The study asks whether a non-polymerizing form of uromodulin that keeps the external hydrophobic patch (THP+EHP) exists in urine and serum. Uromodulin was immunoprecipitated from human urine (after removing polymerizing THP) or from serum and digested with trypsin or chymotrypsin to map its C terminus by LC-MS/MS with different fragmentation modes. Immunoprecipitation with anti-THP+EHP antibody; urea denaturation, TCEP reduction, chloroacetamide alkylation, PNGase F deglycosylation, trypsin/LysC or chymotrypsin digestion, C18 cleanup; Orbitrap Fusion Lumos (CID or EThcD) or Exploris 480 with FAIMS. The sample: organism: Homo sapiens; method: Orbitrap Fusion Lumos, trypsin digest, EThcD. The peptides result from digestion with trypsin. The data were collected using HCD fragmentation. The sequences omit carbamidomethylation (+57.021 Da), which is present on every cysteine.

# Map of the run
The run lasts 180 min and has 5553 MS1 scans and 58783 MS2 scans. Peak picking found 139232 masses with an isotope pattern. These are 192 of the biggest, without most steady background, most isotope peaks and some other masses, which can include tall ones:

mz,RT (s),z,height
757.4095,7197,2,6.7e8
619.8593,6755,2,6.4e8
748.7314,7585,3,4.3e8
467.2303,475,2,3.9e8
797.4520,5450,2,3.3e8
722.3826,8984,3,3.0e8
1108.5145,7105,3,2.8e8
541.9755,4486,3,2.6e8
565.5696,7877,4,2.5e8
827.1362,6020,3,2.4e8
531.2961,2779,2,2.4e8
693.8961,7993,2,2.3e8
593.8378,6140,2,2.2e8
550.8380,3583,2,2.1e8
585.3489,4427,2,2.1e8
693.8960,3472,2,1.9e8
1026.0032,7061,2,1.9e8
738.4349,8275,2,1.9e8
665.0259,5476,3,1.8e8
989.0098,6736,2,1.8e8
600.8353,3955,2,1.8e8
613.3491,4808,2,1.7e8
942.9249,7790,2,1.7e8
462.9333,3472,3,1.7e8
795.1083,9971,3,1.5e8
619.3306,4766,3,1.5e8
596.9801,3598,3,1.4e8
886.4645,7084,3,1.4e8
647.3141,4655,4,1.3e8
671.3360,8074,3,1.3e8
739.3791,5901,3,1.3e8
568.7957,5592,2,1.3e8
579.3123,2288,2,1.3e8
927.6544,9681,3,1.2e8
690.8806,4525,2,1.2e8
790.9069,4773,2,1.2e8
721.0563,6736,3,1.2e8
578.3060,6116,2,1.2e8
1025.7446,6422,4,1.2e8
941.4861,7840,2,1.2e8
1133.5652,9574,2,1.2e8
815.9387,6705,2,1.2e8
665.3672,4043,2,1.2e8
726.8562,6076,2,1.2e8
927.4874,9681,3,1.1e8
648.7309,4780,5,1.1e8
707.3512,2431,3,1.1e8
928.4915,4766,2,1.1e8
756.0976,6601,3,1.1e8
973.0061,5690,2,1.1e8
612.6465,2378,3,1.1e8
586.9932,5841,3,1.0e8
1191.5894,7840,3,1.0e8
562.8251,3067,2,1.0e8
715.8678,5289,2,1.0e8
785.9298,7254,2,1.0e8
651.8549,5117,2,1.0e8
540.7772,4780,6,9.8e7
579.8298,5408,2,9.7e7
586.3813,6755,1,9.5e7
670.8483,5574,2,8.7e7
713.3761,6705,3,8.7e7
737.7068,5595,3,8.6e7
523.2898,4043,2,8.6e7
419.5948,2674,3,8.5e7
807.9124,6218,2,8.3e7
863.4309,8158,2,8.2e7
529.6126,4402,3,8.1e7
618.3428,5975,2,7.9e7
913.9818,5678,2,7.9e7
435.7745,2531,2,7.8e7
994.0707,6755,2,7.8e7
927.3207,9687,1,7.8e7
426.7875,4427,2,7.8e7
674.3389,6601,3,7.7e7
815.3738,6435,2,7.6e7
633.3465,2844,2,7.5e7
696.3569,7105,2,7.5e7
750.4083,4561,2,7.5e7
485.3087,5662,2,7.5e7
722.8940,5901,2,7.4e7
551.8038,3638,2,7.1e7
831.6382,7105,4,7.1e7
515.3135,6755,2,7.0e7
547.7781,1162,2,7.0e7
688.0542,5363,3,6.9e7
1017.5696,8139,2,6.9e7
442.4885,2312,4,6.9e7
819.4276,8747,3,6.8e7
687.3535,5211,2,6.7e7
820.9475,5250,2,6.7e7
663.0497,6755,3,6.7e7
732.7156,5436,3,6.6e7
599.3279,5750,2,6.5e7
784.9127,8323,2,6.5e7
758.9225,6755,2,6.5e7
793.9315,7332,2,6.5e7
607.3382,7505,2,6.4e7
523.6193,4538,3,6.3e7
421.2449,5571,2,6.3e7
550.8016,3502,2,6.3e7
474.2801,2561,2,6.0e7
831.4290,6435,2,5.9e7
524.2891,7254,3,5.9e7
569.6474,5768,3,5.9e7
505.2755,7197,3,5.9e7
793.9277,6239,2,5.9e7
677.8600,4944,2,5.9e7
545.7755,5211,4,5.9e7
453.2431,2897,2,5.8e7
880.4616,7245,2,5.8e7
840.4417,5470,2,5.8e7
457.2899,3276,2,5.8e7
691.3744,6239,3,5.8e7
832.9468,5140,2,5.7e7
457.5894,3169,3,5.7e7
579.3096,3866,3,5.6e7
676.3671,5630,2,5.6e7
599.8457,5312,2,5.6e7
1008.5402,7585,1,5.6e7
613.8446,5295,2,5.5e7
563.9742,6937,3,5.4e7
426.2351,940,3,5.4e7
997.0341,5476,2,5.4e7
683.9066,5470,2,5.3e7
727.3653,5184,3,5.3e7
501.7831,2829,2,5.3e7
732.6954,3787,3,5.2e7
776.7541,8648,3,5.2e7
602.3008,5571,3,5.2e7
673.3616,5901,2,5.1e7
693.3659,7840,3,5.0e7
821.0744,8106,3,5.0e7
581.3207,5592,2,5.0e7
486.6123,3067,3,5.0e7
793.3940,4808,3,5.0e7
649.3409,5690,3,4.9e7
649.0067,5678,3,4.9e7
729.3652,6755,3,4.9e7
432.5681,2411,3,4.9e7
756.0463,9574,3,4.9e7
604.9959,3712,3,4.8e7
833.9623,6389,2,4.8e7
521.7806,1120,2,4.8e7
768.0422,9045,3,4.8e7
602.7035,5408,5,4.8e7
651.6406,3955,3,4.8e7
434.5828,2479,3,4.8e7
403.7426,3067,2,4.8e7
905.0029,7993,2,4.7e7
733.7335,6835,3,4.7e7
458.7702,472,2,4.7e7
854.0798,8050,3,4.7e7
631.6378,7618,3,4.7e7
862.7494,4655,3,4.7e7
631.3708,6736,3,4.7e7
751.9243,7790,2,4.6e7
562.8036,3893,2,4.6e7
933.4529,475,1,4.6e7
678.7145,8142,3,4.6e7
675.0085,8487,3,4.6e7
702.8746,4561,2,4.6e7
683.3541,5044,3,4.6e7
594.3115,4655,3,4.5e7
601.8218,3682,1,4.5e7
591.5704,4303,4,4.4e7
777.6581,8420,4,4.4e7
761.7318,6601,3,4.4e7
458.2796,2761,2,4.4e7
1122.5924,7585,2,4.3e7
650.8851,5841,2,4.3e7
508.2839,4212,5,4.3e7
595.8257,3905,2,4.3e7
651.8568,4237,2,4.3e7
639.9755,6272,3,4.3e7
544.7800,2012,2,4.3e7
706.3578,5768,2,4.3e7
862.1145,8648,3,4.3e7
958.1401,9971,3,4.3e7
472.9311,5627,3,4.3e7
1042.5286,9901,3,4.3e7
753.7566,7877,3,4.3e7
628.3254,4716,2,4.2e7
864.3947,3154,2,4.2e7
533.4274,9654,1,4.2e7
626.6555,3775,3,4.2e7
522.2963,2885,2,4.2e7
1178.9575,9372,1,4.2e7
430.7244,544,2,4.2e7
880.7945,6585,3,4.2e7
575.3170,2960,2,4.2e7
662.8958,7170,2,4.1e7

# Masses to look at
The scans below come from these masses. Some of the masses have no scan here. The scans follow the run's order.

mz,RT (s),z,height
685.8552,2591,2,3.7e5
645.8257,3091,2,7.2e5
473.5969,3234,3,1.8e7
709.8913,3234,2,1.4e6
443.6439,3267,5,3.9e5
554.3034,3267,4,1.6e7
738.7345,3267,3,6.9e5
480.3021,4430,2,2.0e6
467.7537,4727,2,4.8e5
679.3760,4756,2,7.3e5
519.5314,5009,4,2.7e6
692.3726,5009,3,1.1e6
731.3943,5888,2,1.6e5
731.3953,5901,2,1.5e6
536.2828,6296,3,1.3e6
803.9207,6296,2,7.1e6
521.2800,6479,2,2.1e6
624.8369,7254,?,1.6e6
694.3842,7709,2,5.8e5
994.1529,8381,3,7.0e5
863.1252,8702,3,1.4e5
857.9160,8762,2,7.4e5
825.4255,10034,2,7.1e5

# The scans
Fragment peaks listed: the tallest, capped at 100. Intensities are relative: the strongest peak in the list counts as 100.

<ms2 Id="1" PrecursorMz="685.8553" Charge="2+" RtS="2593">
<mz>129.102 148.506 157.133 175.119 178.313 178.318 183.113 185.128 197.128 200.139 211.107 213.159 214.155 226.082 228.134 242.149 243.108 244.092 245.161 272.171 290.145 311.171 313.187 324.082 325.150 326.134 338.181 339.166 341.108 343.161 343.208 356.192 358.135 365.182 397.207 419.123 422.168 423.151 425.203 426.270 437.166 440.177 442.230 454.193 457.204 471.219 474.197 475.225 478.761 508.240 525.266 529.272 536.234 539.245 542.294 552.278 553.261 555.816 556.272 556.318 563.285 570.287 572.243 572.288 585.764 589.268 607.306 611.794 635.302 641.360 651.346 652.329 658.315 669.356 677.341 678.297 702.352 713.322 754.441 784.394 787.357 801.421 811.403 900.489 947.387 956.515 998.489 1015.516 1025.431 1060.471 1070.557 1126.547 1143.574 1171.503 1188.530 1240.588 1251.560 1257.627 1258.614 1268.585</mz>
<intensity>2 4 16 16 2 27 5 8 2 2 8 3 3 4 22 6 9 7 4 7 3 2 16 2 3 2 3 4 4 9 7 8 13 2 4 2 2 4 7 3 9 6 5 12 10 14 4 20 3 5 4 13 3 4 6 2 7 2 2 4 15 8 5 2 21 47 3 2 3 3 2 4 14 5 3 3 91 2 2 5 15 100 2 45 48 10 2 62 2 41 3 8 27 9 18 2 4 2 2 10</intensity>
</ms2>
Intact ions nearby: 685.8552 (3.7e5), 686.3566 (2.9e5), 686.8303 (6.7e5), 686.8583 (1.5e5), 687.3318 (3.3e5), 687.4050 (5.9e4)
Peptide candidates: {"LNQDVVLNGQDR": "secure"}
Peak labels:
175.119 → y1
200.139 → a2
211.107 → b2-NH3
213.159 → int VL
228.134 → b2
243.108 → int NQ
244.092 → int QD
290.145 → y2
338.181 → b3-H2O
339.166 → b3-NH3
343.161 → int QDV
356.192 → b3
358.135 → int NQD
442.230 → y8-NH3++
454.193 → b4-NH3
457.204 → int NQDV
471.219 → b4
475.225 → y4
542.294 → a5
552.278 → b5-H2O
553.261 → b5-NH3
563.285 → y10-H2O++
570.287 → b5
572.243 → y5-NH3
572.288 → y10++
589.268 → y5
641.360 → a6
651.346 → b6-H2O
652.329 → b6-NH3
669.356 → b6
677.341 → precursor-NH3++
702.352 → y6
784.394 → y7-NH3
801.421 → y7
900.489 → y8
998.489 → y9-NH3
1015.516 → y9
1126.547 → y10-NH3
1143.574 → y10
1240.588 → y11-NH3
1257.627 → y11
Likely also present: AIQLCEEGEAPR/2 at m/z 686.83, with b2 185.128, y2 272.171, b3 313.187, y3 343.208, b4 426.270, y5 529.272, y6 658.315, y7 787.357, y8 947.387, y9 1060.471, y10 1188.530

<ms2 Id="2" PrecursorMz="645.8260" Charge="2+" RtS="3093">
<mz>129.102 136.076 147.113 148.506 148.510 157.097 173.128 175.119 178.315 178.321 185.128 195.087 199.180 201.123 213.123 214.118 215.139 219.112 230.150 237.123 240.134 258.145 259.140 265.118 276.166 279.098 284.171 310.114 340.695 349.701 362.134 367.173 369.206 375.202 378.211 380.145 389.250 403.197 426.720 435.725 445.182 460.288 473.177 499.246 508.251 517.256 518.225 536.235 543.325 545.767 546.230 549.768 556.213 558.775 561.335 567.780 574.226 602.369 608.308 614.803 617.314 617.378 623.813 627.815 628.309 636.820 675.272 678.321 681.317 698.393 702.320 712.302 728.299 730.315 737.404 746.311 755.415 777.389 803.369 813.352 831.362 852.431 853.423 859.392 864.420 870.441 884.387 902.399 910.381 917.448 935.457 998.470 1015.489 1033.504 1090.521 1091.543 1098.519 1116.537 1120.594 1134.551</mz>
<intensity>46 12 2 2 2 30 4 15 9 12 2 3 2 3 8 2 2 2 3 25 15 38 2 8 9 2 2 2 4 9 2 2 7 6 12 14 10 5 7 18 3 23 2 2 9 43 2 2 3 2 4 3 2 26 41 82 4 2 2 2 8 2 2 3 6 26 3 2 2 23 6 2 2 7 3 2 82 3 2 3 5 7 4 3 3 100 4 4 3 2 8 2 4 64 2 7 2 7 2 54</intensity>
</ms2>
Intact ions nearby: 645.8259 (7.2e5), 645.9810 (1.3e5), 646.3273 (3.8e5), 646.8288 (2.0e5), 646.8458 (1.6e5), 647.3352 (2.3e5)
Peptide candidates: {"GVTYDGHTALTR": "secure"}
Peak labels:
129.102 → a2
136.076 → Imm-Y
157.097 → b2
173.128 → int VT-CO
175.119 → y1
185.128 → int AL
195.087 → int GH
201.123 → int VT
215.139 → int LT
230.150 → a3
237.123 → int TY-CO
240.134 → b3-H2O
258.145 → b3
259.140 → y2-NH3
265.118 → int TY
276.166 → y2
279.098 → int YD
310.114 → int DGH
340.695 → y6-H2O++
349.701 → y6++
362.134 → int TYD-H2O
367.173 → int GHTA
369.206 → y7-H2O++
378.211 → y7++
380.145 → int TYD
389.250 → y3
403.197 → b4-H2O
426.720 → y8-H2O++
435.725 → y8++
460.288 → y4
473.177 → int YDGH
517.256 → y9++
518.225 → b5-H2O
536.235 → b5
543.325 → y5-H2O
549.768 → b11-H2O++
558.775 → b11++
561.335 → y5
567.780 → y10++
608.308 → y11-H2O++
617.314 → y11++
636.820 → precursor-H2O++
698.393 → y6
702.320 → a7
712.302 → b7-H2O
730.315 → b7
737.404 → y7-H2O
755.415 → y7
803.369 → a8
813.352 → b8-H2O
831.362 → b8
852.431 → y8-H2O
853.423 → y8-NH3
870.441 → y8
884.387 → b9-H2O
902.399 → b9
1015.489 → b10
1033.504 → y9
1098.519 → b11-H2O
1116.537 → b11
1134.551 → y10

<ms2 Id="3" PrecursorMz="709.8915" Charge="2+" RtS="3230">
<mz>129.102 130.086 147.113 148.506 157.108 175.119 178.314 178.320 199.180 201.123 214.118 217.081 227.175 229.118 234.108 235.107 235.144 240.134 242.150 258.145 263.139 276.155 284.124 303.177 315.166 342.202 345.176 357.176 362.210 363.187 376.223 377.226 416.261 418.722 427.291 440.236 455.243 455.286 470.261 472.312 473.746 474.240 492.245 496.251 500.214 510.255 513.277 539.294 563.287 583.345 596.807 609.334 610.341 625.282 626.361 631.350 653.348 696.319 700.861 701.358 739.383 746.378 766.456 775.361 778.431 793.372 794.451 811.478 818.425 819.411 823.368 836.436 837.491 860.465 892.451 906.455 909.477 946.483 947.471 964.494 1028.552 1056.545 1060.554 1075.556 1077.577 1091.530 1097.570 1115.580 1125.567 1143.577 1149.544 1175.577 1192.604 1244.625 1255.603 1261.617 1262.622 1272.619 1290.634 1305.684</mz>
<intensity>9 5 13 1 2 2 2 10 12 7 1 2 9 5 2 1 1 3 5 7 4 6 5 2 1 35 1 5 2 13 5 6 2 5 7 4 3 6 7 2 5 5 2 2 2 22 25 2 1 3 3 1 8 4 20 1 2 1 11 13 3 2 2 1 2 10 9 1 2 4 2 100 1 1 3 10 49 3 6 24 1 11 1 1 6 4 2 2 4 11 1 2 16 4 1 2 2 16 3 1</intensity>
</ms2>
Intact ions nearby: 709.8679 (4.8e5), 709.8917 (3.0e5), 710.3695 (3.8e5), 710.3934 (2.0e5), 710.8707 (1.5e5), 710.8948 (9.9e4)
Peptide candidates: {"ILDIQPEGLHQR": "secure"}
Peak labels:
157.108 → y1-H2O
175.119 → y1
199.180 → a2
227.175 → b2
284.124 → int PEG
303.177 → y2
342.202 → b3
357.176 → int DIQ
418.722 → y7++
427.291 → a4
440.236 → y3
455.286 → b4
470.261 → int LDIQ
473.746 → y8-H2O++
474.240 → y8-NH3++
539.294 → y9++
583.345 → b5
596.807 → y10++
610.341 → y5
653.348 → y11++
739.383 → y6
818.425 → y7-H2O
819.411 → y7-NH3
836.436 → y7
946.483 → y8-H2O
947.471 → y8-NH3
964.494 → y8
1060.554 → y9-NH3
1077.577 → y9
1175.577 → y10-NH3
1192.604 → y10
1305.684 → y11
Likely also present: RLAGDLPADFSEK/2 at m/z 709.87, with y1 147.113, y2 276.155, y3 363.187, y4 510.255, b5 513.277, y5 625.282, b6 626.361, y6 696.319, y7 793.372, b8 794.451, y8 906.455, b9 909.477, b10 1056.545, b11 1143.577, y11 1149.544, y12 1262.622, b12 1272.619

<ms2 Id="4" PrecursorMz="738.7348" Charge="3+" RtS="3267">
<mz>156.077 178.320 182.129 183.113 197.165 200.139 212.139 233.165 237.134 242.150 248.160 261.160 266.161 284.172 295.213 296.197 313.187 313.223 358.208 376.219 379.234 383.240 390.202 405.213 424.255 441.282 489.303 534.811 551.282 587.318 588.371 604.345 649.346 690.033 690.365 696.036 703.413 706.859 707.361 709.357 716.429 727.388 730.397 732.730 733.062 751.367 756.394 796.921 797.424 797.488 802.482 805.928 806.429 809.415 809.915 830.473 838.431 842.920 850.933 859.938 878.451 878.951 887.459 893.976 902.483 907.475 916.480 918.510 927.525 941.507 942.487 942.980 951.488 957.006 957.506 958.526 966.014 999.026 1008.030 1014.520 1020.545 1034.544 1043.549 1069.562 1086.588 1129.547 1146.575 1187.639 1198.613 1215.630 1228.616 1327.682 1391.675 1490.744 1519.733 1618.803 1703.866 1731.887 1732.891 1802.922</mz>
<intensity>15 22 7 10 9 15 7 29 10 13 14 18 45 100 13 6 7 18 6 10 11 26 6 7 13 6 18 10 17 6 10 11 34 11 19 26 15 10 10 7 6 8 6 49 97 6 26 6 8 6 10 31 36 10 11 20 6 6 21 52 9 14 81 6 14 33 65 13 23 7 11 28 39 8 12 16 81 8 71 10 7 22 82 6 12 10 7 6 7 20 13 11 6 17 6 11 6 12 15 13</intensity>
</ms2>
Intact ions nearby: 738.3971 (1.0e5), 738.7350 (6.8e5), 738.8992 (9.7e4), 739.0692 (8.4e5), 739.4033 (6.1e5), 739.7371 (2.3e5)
Peptide candidates: {"KALQYVVDNDRDSLTIVHK": "secure"}
Peak labels:
182.129 → b2-H2O
183.113 → b2-NH3
200.139 → b2
212.139 → b4-H2O++
237.134 → int VH
242.150 → int LQ
266.161 → y2-H2O
284.172 → y2
295.213 → b3-H2O
296.197 → b3-NH3
313.187 → int ALQ
313.223 → b3
383.240 → y3
405.213 → int LQY
424.255 → b4-NH3
441.282 → b4
534.811 → y9++
587.318 → b5-NH3
604.345 → b5
649.346 → y11++
696.036 → y18+++
703.413 → b6
706.859 → y12++
707.361 → y12++ M+1
709.357 → b12++
732.730 → precursor-H2O+++
733.062 → precursor-NH3+++
756.394 → y13++
796.921 → y14-H2O++
797.424 → y14-H2O++ M+1
797.488 → y7
802.482 → b7
805.928 → y14++
806.429 → y14++ M+1
809.415 → b14++
809.915 → b14++ M+1
850.933 → b15-H2O++
859.938 → b15++
878.451 → y15-H2O++
878.951 → y15-NH3++
887.459 → y15++
907.475 → b16-H2O++
916.480 → b16++
942.487 → y16-H2O++
942.980 → y16-NH3++
951.488 → y16++
957.006 → b17-H2O++
957.506 → b17-NH3++
966.014 → b17++
999.026 → y17-H2O++
1008.030 → y17++
1014.520 → b9-NH3
1034.544 → b18++
1043.549 → y18++
1129.547 → b10-NH3
1146.575 → b10
Likely also present: FLEQQNQVLQTK/2 at m/z 738.40, with y2 248.160, b2 261.160, y3 376.219, b3 390.202, y4 489.303, y5 588.371, y6 716.429, y7 830.473, y8 958.526, y9 1086.588, y10 1215.630

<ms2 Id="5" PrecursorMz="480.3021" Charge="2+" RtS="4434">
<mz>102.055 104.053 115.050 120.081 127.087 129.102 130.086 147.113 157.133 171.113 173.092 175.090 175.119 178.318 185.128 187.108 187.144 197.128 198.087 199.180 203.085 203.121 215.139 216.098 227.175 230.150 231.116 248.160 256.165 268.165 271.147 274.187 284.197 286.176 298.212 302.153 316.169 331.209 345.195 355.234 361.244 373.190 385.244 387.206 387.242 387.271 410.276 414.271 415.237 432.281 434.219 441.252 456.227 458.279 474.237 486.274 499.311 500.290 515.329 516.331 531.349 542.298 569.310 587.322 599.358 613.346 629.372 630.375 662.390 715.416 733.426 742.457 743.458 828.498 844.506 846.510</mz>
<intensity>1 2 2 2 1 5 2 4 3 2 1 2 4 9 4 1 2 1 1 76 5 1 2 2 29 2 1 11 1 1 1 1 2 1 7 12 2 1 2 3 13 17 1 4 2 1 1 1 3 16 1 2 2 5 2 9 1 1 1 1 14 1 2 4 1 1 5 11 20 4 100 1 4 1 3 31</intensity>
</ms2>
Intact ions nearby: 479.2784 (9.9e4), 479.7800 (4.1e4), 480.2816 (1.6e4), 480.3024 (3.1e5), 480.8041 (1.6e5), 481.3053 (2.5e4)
Peptide candidates: {"ILAMVALTK": "secure"}
Peak labels:
104.053 → Imm-M
129.102 → y1-H2O
130.086 → y1-NH3
147.113 → y1
157.133 → int LA-CO
171.113 → int VA
175.090 → int AM-CO
185.128 → int LA
187.144 → int LT-CO
197.128 → int LT-H2O
199.180 → a2
203.085 → int AM
203.121 → int MV-CO
215.139 → int LT
227.175 → b2
230.150 → y2-H2O
231.116 → int MV
248.160 → y2
268.165 → int ALT-H2O
284.197 → int VAL
286.176 → int ALT
298.212 → b3
302.153 → int AMV
316.169 → int LAM
361.244 → y3
373.190 → int AMVA
385.244 → int VALT
414.271 → y4-H2O
415.237 → int LAMV
432.281 → y4
531.349 → y5
599.358 → b6
662.390 → y6
715.416 → y7-H2O
733.426 → y7
828.498 → y8-H2O
846.510 → y8

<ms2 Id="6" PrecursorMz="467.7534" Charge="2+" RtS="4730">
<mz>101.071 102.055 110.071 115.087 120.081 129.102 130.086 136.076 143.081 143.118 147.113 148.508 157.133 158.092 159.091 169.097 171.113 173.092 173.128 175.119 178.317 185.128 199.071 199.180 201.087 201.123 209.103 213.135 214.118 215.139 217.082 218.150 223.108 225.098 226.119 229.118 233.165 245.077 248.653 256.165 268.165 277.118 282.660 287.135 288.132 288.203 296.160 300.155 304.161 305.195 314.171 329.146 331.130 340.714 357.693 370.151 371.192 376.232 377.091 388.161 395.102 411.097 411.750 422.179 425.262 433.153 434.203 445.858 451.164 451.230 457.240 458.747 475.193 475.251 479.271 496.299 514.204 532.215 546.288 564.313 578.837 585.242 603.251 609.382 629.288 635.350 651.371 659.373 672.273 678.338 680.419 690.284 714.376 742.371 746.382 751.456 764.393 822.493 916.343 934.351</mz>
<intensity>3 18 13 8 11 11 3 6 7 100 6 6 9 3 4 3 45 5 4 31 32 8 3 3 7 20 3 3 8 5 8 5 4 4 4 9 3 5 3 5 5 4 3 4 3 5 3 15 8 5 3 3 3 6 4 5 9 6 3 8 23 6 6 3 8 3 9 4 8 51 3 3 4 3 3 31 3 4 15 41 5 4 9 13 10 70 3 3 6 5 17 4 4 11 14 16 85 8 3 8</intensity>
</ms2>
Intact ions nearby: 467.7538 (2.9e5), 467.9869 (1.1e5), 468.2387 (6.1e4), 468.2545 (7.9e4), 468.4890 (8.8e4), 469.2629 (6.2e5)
Peptide candidates: {"GLEAIFER": "probable"}
Peak labels:
102.055 → Imm-E
120.081 → Imm-F
143.118 → a2
157.133 → int AI-CO
158.092 → y1-NH3
171.113 → b2
173.092 → int EA-CO
175.119 → y1
185.128 → int AI
201.087 → int EA
277.118 → int FE
282.660 → y4++
287.135 → y2-NH3
296.160 → int LEA-H2O
300.155 → b3
304.161 → y2
314.171 → int LEA
371.192 → b4
434.203 → y3-NH3
451.230 → y3
458.747 → precursor-H2O++
564.313 → y4
635.350 → y5
742.371 → b7-H2O
746.382 → y6-H2O
764.393 → y6

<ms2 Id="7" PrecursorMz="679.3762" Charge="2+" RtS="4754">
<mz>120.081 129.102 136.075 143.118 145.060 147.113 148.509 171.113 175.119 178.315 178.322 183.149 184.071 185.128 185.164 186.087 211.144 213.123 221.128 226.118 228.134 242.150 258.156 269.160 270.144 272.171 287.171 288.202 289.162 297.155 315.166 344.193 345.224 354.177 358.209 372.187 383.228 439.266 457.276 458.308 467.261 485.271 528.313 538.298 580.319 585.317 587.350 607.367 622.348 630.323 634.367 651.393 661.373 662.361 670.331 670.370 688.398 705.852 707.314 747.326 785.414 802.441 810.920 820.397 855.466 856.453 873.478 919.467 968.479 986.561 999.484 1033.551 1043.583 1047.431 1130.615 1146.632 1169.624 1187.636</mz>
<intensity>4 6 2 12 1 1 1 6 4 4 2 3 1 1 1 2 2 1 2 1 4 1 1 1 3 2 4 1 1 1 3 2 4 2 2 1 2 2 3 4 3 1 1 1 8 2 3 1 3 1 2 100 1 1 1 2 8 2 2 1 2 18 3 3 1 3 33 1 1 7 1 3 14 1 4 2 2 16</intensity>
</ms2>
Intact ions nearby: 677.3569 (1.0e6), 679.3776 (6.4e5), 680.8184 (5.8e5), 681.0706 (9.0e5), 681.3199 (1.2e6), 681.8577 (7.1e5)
Peptide candidates: {"GIGSGLANTELGLR": "secure"}
Peak labels:
143.118 → a2
145.060 → int GS
171.113 → b2
175.119 → y1
185.128 → int LA
186.087 → int AN
228.134 → b3
242.150 → int GLA
287.171 → a4
288.202 → y2
297.155 → b4-H2O
315.166 → b4
344.193 → a5
345.224 → y3
354.177 → b5-H2O
372.187 → b5
457.276 → a6
458.308 → y4
467.261 → b6-H2O
485.271 → b6
538.298 → b7-H2O
585.317 → y12-H2O++
587.350 → y5
670.370 → precursor-H2O++
688.398 → y6
785.414 → y7-NH3
802.441 → y7
855.466 → y8-H2O
856.453 → y8-NH3
873.478 → y8
986.561 → y9
1043.583 → y10
1130.615 → y11
1169.624 → y12-H2O
1187.636 → y12

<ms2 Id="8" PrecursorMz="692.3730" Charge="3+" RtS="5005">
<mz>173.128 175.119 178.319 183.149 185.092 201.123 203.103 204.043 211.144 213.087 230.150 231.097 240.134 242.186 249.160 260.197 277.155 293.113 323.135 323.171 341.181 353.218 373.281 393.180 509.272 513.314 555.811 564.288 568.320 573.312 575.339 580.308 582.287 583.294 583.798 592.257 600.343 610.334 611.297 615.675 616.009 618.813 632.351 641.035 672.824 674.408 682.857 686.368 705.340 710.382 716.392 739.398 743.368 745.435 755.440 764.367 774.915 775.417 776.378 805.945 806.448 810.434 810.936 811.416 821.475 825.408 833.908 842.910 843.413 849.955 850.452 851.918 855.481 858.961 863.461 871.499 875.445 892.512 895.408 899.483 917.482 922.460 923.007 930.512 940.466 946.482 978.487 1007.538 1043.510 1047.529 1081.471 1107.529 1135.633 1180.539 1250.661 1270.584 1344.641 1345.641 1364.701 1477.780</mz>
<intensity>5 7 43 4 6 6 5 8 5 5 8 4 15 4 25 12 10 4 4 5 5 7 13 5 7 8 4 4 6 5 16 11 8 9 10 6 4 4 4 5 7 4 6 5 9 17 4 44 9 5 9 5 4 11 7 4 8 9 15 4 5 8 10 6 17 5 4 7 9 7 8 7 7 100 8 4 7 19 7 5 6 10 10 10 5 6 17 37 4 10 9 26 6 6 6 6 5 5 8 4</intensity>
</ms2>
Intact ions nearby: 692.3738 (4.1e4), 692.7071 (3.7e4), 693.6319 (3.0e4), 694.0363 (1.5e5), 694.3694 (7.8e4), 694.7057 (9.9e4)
Peptide candidates: {"ETKPAALNDKDAFVSDLLK": "secure"}
Peak labels:
203.103 → a2
213.087 → b2-H2O
230.150 → int TK
231.097 → b2
240.134 → int PAA
242.186 → y2-H2O
260.197 → y2
341.181 → b3-H2O
353.218 → int PAAL
373.281 → y3
509.272 → b5-H2O
568.320 → y10++
575.339 → y5
580.308 → b6-H2O
582.287 → int PAALND
583.294 → b11-H2O++
583.798 → b11-H2O++ M+1
615.675 → y17+++
616.009 → y17+++ M+1
618.813 → b12-H2O++
674.408 → y6
682.857 → y12++
686.368 → precursor-H2O+++
739.398 → y13++
774.915 → y14++
775.417 → y14++ M+1
810.434 → y15++
810.936 → y15++ M+1
821.475 → y7
842.910 → b16-H2O++
843.413 → b16-H2O++ M+1
849.955 → y16-H2O++
850.452 → y16-NH3++
851.918 → b16++
858.961 → y16++
892.512 → y8
922.460 → b9-H2O
923.007 → y17++
940.466 → b9
1007.538 → y9
1135.633 → y10
1250.661 → y11
1364.701 → y12
1477.780 → y13

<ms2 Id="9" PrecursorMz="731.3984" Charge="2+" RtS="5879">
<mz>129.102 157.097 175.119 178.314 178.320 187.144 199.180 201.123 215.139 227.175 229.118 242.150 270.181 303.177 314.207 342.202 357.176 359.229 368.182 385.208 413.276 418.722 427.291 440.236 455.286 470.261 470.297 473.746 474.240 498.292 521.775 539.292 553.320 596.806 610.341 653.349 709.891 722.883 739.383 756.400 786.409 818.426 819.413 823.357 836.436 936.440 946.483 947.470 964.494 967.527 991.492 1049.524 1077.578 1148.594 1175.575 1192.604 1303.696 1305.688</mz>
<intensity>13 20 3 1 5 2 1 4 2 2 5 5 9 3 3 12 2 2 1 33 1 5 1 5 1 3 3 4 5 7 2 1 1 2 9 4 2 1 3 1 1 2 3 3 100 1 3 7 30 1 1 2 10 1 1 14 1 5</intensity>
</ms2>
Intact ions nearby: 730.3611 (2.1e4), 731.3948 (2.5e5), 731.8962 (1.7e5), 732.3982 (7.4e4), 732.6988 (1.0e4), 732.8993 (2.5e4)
Against scan 3, this peptide measures about 43.01 Da heavier. The peaks in common include scan 3's y7++, y8, y9, y9++, y10, y10++, y11 and y11++. Moved by the same mass: that scan's b2 to 270.181, b3 to 385.208, b4 to 498.292.
Peptide candidates: {"[Carbamyl]-ILDIQPEGLHQR": "probable"}
Peak labels:
129.102 → a1
157.097 → b1
175.119 → y1
201.123 → int LD-CO
229.118 → int LD
242.150 → int IQ
270.181 → b2
303.177 → y2
342.202 → int LDI
357.176 → int DIQ
385.208 → b3
418.722 → y7++
440.236 → y3
470.261 → int LDIQ
470.297 → a4
473.746 → y8-H2O++
474.240 → y8-NH3++
498.292 → b4
539.292 → y9++
553.320 → y4
596.806 → y10++
610.341 → y5
653.349 → y11++
722.883 → precursor-NH3++
739.383 → y6
818.426 → y7-H2O
819.413 → y7-NH3
836.436 → y7
946.483 → y8-H2O
947.470 → y8-NH3
964.494 → y8
1077.578 → y9
1175.575 → y10-NH3
1192.604 → y10
1305.688 → y11

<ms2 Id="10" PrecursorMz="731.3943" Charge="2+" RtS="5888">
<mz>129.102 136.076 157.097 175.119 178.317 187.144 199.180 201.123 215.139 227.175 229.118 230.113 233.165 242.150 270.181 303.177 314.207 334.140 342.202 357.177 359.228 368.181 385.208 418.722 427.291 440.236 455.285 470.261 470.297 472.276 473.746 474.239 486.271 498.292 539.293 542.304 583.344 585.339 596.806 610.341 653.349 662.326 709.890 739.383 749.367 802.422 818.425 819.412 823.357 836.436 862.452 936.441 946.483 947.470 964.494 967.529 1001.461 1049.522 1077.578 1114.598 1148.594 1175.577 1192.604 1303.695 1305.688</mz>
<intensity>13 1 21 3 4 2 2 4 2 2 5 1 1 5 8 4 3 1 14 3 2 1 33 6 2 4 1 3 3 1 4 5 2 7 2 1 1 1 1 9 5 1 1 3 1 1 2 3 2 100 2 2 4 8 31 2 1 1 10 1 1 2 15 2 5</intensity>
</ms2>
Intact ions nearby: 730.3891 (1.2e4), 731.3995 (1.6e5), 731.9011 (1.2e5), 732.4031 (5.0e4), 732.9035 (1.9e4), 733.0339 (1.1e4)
Same precursor as scan 9 and at about the same time. The peaks in common include that scan's y7++, y8, y9, y9++, y10, y10++, y11 and y11++.
Peptide candidates: {"[Carbamyl]-ILDIQPEGLHQR": "probable"}
Peak labels:
129.102 → a1
157.097 → b1
175.119 → y1
201.123 → int LD-CO
229.118 → int LD
242.150 → int IQ
270.181 → b2
303.177 → y2
342.202 → int LDI
357.177 → int DIQ
385.208 → b3
418.722 → y7++
440.236 → y3
470.261 → int LDIQ
470.297 → a4
473.746 → y8-H2O++
474.239 → y8-NH3++
498.292 → b4
539.293 → y9++
596.806 → y10++
610.341 → y5
653.349 → y11++
662.326 → int PEGLHQ
739.383 → y6
818.425 → y7-H2O
819.412 → y7-NH3
836.436 → y7
946.483 → y8-H2O
947.470 → y8-NH3
964.494 → y8
1077.578 → y9
1175.577 → y10-NH3
1192.604 → y10
1305.688 → y11

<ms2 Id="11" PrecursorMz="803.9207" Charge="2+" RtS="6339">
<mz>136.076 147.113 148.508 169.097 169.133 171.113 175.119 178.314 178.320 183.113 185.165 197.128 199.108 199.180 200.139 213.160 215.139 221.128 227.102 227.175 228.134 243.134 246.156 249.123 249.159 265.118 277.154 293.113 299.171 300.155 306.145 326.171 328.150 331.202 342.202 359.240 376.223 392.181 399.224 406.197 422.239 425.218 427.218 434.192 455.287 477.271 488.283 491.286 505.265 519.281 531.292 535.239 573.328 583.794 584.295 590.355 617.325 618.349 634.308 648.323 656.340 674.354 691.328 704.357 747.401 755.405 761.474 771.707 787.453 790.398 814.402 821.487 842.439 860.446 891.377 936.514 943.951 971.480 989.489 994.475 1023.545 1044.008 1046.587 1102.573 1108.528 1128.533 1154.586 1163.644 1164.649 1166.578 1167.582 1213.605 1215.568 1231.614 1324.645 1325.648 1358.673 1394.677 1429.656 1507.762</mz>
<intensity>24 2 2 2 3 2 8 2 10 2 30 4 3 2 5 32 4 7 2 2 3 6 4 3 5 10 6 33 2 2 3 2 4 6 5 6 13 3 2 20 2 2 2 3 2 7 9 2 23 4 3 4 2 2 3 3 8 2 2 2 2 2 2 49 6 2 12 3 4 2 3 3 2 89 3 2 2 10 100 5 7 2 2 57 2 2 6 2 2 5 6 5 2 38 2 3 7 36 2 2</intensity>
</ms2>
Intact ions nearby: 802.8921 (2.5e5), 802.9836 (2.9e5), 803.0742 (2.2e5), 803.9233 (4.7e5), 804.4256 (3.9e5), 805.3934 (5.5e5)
Peptide candidates: {"VLYEIEGVSEELAR": "secure"}
Peak labels:
136.076 → Imm-Y
175.119 → y1
185.165 → a2
213.160 → b2
215.139 → int EI-CO
243.134 → int EI
246.156 → y2
249.159 → int LY-CO
265.118 → int YE-CO
277.154 → int LY
293.113 → int YE
300.155 → int IEG
359.240 → y3
376.223 → b3
399.224 → int IEGV
406.197 → int LYE
477.271 → a4
488.283 → y4
505.265 → b4
519.281 → int LYEI
535.239 → int YEIE
590.355 → a5
617.325 → y5
618.349 → b5
704.357 → y6
842.439 → y8-H2O
860.446 → y8
971.480 → y9-H2O
989.489 → y9
1102.573 → y10
1213.605 → y11-H2O
1231.614 → y11
1394.677 → y12
1507.762 → y13

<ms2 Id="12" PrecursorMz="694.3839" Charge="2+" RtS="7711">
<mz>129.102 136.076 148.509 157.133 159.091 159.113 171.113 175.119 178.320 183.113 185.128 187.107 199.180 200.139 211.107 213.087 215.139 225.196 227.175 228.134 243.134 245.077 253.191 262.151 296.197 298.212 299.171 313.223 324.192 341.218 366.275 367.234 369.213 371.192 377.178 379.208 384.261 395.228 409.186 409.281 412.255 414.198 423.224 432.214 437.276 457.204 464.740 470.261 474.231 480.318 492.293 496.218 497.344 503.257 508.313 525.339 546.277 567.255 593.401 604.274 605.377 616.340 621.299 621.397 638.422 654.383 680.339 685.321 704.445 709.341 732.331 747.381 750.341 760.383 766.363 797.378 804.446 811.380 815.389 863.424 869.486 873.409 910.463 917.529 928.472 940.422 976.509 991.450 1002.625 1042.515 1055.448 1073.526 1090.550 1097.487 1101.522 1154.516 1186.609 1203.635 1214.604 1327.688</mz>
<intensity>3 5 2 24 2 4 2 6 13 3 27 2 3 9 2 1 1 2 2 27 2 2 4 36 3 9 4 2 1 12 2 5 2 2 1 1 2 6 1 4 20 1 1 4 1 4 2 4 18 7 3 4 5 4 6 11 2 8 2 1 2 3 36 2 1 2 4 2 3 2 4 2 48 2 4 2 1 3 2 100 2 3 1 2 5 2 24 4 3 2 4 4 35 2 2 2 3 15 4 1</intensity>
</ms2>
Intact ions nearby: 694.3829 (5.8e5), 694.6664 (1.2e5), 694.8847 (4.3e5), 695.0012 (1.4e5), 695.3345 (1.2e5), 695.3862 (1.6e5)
Peptide candidates: {"AILNILEFPDSR": "secure"}
Peak labels:
157.133 → a2
175.119 → y1
185.128 → b2
199.180 → int IL-CO
200.139 → int LN-CO
213.087 → int PD
215.139 → int LE-CO
227.175 → int IL
228.134 → int LN
243.134 → int LE
262.151 → y2
298.212 → b3
341.218 → int ILN
377.178 → y3
384.261 → a4
395.228 → b4-NH3
412.255 → b4
432.214 → y7++
457.204 → y4-NH3
470.261 → int NILE
474.231 → y4
497.344 → a5
508.313 → b5-NH3
525.339 → b5
604.274 → y5-NH3
621.299 → y5
621.397 → b6-NH3
638.422 → b6
732.331 → y6-H2O
750.341 → y6
863.424 → y7
976.509 → y8
1073.526 → y9-NH3
1090.550 → y9
1186.609 → y10-NH3
1203.635 → y10

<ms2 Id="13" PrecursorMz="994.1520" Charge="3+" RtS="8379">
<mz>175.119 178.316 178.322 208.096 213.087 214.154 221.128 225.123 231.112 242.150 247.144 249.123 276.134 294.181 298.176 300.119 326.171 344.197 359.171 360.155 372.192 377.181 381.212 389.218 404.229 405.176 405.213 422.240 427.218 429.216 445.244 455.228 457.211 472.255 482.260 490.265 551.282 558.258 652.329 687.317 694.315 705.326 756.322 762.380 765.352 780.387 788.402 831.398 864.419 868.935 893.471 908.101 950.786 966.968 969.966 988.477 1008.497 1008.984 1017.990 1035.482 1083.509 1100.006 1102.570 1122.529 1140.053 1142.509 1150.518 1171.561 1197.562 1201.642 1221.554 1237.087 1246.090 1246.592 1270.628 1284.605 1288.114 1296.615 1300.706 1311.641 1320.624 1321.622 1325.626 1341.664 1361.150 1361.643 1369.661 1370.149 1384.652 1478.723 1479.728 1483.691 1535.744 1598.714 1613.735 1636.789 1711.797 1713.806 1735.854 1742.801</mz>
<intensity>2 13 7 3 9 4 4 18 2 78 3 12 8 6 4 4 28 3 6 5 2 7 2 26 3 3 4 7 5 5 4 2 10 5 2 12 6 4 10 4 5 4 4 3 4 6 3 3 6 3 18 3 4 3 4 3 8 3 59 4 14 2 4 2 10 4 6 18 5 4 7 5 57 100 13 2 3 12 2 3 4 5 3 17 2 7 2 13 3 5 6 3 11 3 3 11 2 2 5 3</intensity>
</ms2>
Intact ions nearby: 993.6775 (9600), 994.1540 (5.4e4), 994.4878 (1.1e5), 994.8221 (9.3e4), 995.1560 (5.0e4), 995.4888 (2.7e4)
Peptide candidates: {"IQFTPDLMPSDVTGHAVYDLQTEQFK": "secure"}
Peak labels:
213.087 → int PD
214.154 → a2
221.128 → int FT-CO
225.123 → b2-NH3
231.112 → int FT-H2O
242.150 → b2
249.123 → int FT
276.134 → int QF
294.181 → y2
300.119 → int PSD
326.171 → int PDL
359.171 → int QFT-H2O
360.155 → int DLM
372.192 → b3-NH3
377.181 → int QFT
389.218 → b3
404.229 → y3-H2O
405.176 → int EQF
405.213 → y3-NH3
422.240 → y3
427.218 → int TPDL
429.216 → int LMPS
457.211 → int PDLM
472.255 → b4-H2O
490.265 → b4
551.282 → y4
652.329 → y5
762.380 → y6-H2O
780.387 → y6
893.471 → y7
988.477 → precursor-NH3+++
1008.497 → y8
1008.984 → y18-H2O++
1017.990 → y18++
1035.482 → b19-H2O++
1083.509 → y19++
1140.053 → y20++
1171.561 → y9
1197.562 → y21++
1237.087 → y22-H2O++
1246.090 → y22++
1246.592 → y22++ M+1
1270.628 → y10
1296.615 → y23++
1341.664 → y11
1361.150 → y24-H2O++
1361.643 → y24-NH3++
1370.149 → y24++
1478.723 → y12
1479.728 → y12 M+1
1535.744 → y13
1636.789 → y14
1735.854 → y15

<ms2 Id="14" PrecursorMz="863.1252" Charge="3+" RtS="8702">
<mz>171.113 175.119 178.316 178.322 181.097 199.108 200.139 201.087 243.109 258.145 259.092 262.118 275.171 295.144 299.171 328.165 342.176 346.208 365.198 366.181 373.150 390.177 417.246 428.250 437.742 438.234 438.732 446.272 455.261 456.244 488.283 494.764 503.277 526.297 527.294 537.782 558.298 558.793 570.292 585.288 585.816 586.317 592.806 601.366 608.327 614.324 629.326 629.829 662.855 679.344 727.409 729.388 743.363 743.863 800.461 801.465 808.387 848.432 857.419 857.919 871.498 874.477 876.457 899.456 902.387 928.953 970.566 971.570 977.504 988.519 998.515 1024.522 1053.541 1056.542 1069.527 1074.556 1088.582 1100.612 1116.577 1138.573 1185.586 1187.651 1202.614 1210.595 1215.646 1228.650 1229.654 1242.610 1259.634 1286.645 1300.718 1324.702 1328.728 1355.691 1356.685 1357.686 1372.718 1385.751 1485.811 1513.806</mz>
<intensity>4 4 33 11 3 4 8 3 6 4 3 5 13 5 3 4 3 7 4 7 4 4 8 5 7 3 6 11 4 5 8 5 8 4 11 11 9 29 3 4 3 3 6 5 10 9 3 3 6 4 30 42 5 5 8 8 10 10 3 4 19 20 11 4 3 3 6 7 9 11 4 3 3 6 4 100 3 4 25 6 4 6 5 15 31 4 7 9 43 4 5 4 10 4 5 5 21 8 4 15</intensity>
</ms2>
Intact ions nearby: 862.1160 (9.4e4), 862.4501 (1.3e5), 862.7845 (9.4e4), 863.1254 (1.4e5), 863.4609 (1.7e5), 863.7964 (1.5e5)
Peptide candidates: {"RDAALSLFNQVIGQPTFPADSLAR": "secure"}
Peak labels:
171.113 → int IG
175.119 → y1
181.097 → int PT-H2O
199.108 → int PT
243.109 → int NQ
262.118 → int FN
299.171 → int IGQ
342.176 → int NQV
365.198 → y7++
390.177 → int FNQ
437.742 → b8++
438.732 → y8++
446.272 → y4
455.261 → int NQVI
494.764 → b9++
527.294 → b5
537.782 → y10++
558.793 → b10++
592.806 → y11-H2O++
608.327 → b11++
614.324 → b6
727.409 → b7
729.388 → y7
874.477 → b8
876.457 → y8
977.504 → y9
988.519 → b9
1056.542 → y10-H2O
1074.556 → y10
1088.582 → a10
1116.577 → b10
1185.586 → y11-NH3
1187.651 → a11
1202.614 → y11
1215.646 → b11
1242.610 → y12-NH3
1259.634 → y12
1328.728 → b12
1355.691 → y13-NH3
1372.718 → y13
1385.751 → b13
1485.811 → a14
1513.806 → b14
Likely also present: VGEGIEKPVDNFAEEVAAQLAAAKQ/3 at m/z 862.12, with y2 275.171, y3 346.208, y4 417.246, b5 456.244, y5 488.283, b6 585.288, y6 601.366, y8 800.461, y9 871.498, y10 970.566, b10 1024.522, b11 1138.573, y12 1228.650, b13 1356.685

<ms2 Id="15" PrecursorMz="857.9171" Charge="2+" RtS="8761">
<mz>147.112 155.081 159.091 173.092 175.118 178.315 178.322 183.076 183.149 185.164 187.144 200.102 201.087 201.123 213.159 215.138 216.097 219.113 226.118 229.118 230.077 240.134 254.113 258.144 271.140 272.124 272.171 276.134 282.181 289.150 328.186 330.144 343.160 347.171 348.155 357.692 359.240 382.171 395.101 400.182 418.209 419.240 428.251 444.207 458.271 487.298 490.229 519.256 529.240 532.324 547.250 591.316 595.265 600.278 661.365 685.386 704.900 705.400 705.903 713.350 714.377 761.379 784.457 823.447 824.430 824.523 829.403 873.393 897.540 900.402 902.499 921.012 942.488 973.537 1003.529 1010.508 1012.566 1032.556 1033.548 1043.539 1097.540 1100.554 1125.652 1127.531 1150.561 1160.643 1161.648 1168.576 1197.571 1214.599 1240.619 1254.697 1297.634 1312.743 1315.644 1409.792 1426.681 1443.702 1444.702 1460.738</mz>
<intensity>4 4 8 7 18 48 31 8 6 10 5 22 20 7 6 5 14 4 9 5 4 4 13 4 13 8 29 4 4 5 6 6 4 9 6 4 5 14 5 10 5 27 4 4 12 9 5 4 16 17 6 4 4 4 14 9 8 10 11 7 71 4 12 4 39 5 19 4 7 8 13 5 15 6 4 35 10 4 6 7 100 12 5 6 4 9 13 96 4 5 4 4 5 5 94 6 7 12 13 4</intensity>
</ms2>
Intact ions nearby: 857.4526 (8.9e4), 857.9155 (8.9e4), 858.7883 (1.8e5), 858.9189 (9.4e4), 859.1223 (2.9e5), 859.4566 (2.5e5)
Peptide candidates: {"EAAQFASWYELFPR": "secure"}
Peak labels:
159.091 → Imm-W
173.092 → a2
175.118 → y1
183.076 → b2-H2O
200.102 → int AQ
201.087 → b2
219.113 → int FA
254.113 → b3-H2O
271.140 → int AAQ
272.124 → b3
272.171 → y2
276.134 → int QF
347.171 → int AQF
382.171 → b4-H2O
400.182 → b4
418.209 → int AAQF
419.240 → y3
519.256 → a5
529.240 → b5-H2O
532.324 → y4
547.250 → b5
600.278 → b6-H2O
661.365 → y5
713.350 → y11-H2O++
824.430 → y6
873.393 → b8-H2O
1010.508 → y7
1097.540 → y8
1150.561 → y9-H2O
1168.576 → y9
1297.634 → y10-H2O
1315.644 → y10
1426.681 → y11-NH3
1443.702 → y11
1444.702 → y11 M+1

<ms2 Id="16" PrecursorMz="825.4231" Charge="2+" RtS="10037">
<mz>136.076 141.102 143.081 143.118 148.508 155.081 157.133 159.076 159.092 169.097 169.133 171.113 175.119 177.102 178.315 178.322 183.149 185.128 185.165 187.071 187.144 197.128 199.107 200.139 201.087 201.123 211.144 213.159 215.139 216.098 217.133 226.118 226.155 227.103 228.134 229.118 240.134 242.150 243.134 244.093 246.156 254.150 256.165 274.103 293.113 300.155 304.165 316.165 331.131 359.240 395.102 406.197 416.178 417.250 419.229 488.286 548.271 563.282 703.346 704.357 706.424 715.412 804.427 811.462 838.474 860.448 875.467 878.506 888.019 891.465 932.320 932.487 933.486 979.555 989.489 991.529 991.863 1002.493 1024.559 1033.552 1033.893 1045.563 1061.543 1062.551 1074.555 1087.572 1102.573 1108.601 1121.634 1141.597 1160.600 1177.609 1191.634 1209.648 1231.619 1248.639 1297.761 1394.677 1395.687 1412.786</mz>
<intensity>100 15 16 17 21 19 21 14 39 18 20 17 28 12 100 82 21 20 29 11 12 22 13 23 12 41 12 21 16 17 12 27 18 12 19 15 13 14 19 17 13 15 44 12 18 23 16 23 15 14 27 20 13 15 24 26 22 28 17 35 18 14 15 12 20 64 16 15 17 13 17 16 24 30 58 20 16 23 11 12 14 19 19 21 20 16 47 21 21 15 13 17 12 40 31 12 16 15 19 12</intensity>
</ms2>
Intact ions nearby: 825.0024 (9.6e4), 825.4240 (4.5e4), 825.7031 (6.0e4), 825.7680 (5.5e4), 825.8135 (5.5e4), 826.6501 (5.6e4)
Against scan 11, the neutral mass is about 43.00 Da heavier. The peaks in common include scan 11's y3, y4, y6, y8, y9, y10, y11 and y12. Shifted by that mass: scan 11's b2 to 256.165, b3 to 419.229, b4 to 548.271.
Peptide candidates: {"[Carbamyl]-VLYEIEGVSEELAR": "probable"}
Peak labels:
136.076 → Imm-Y
143.081 → b1
175.119 → y1
246.156 → y2
256.165 → b2
300.155 → int IEG
359.240 → y3
406.197 → int LYE
419.229 → b3
488.286 → y4
548.271 → b4
704.357 → y6
860.448 → y8
989.489 → y9
1102.573 → y10
1231.619 → y11
1394.677 → y12
1395.687 → y12 M+1

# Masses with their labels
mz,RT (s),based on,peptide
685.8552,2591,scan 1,LNQDVVLNGQDR
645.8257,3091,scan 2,GVTYDGHTALTR
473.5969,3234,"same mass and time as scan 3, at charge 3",ILDIQPEGLHQR
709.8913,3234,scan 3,ILDIQPEGLHQR
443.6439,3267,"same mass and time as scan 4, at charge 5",KALQYVVDNDRDSLTIVHK
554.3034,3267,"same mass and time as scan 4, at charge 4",KALQYVVDNDRDSLTIVHK
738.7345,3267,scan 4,KALQYVVDNDRDSLTIVHK
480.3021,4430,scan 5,ILAMVALTK
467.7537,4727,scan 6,GLEAIFER
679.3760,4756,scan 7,GIGSGLANTELGLR
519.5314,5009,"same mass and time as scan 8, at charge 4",ETKPAALNDKDAFVSDLLK
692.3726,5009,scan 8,ETKPAALNDKDAFVSDLLK
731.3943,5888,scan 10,[Carbamyl]-ILDIQPEGLHQR
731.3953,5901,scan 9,[Carbamyl]-ILDIQPEGLHQR
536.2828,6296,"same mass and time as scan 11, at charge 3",VLYEIEGVSEELAR
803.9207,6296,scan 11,VLYEIEGVSEELAR
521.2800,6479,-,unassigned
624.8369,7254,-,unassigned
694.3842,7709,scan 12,AILNILEFPDSR
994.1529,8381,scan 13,IQFTPDLMPSDVTGHAVYDLQTEQFK
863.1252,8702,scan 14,RDAALSLFNQVIGQPTFPADSLAR
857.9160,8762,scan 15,EAAQFASWYELFPR
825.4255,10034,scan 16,[Carbamyl]-VLYEIEGVSEELAR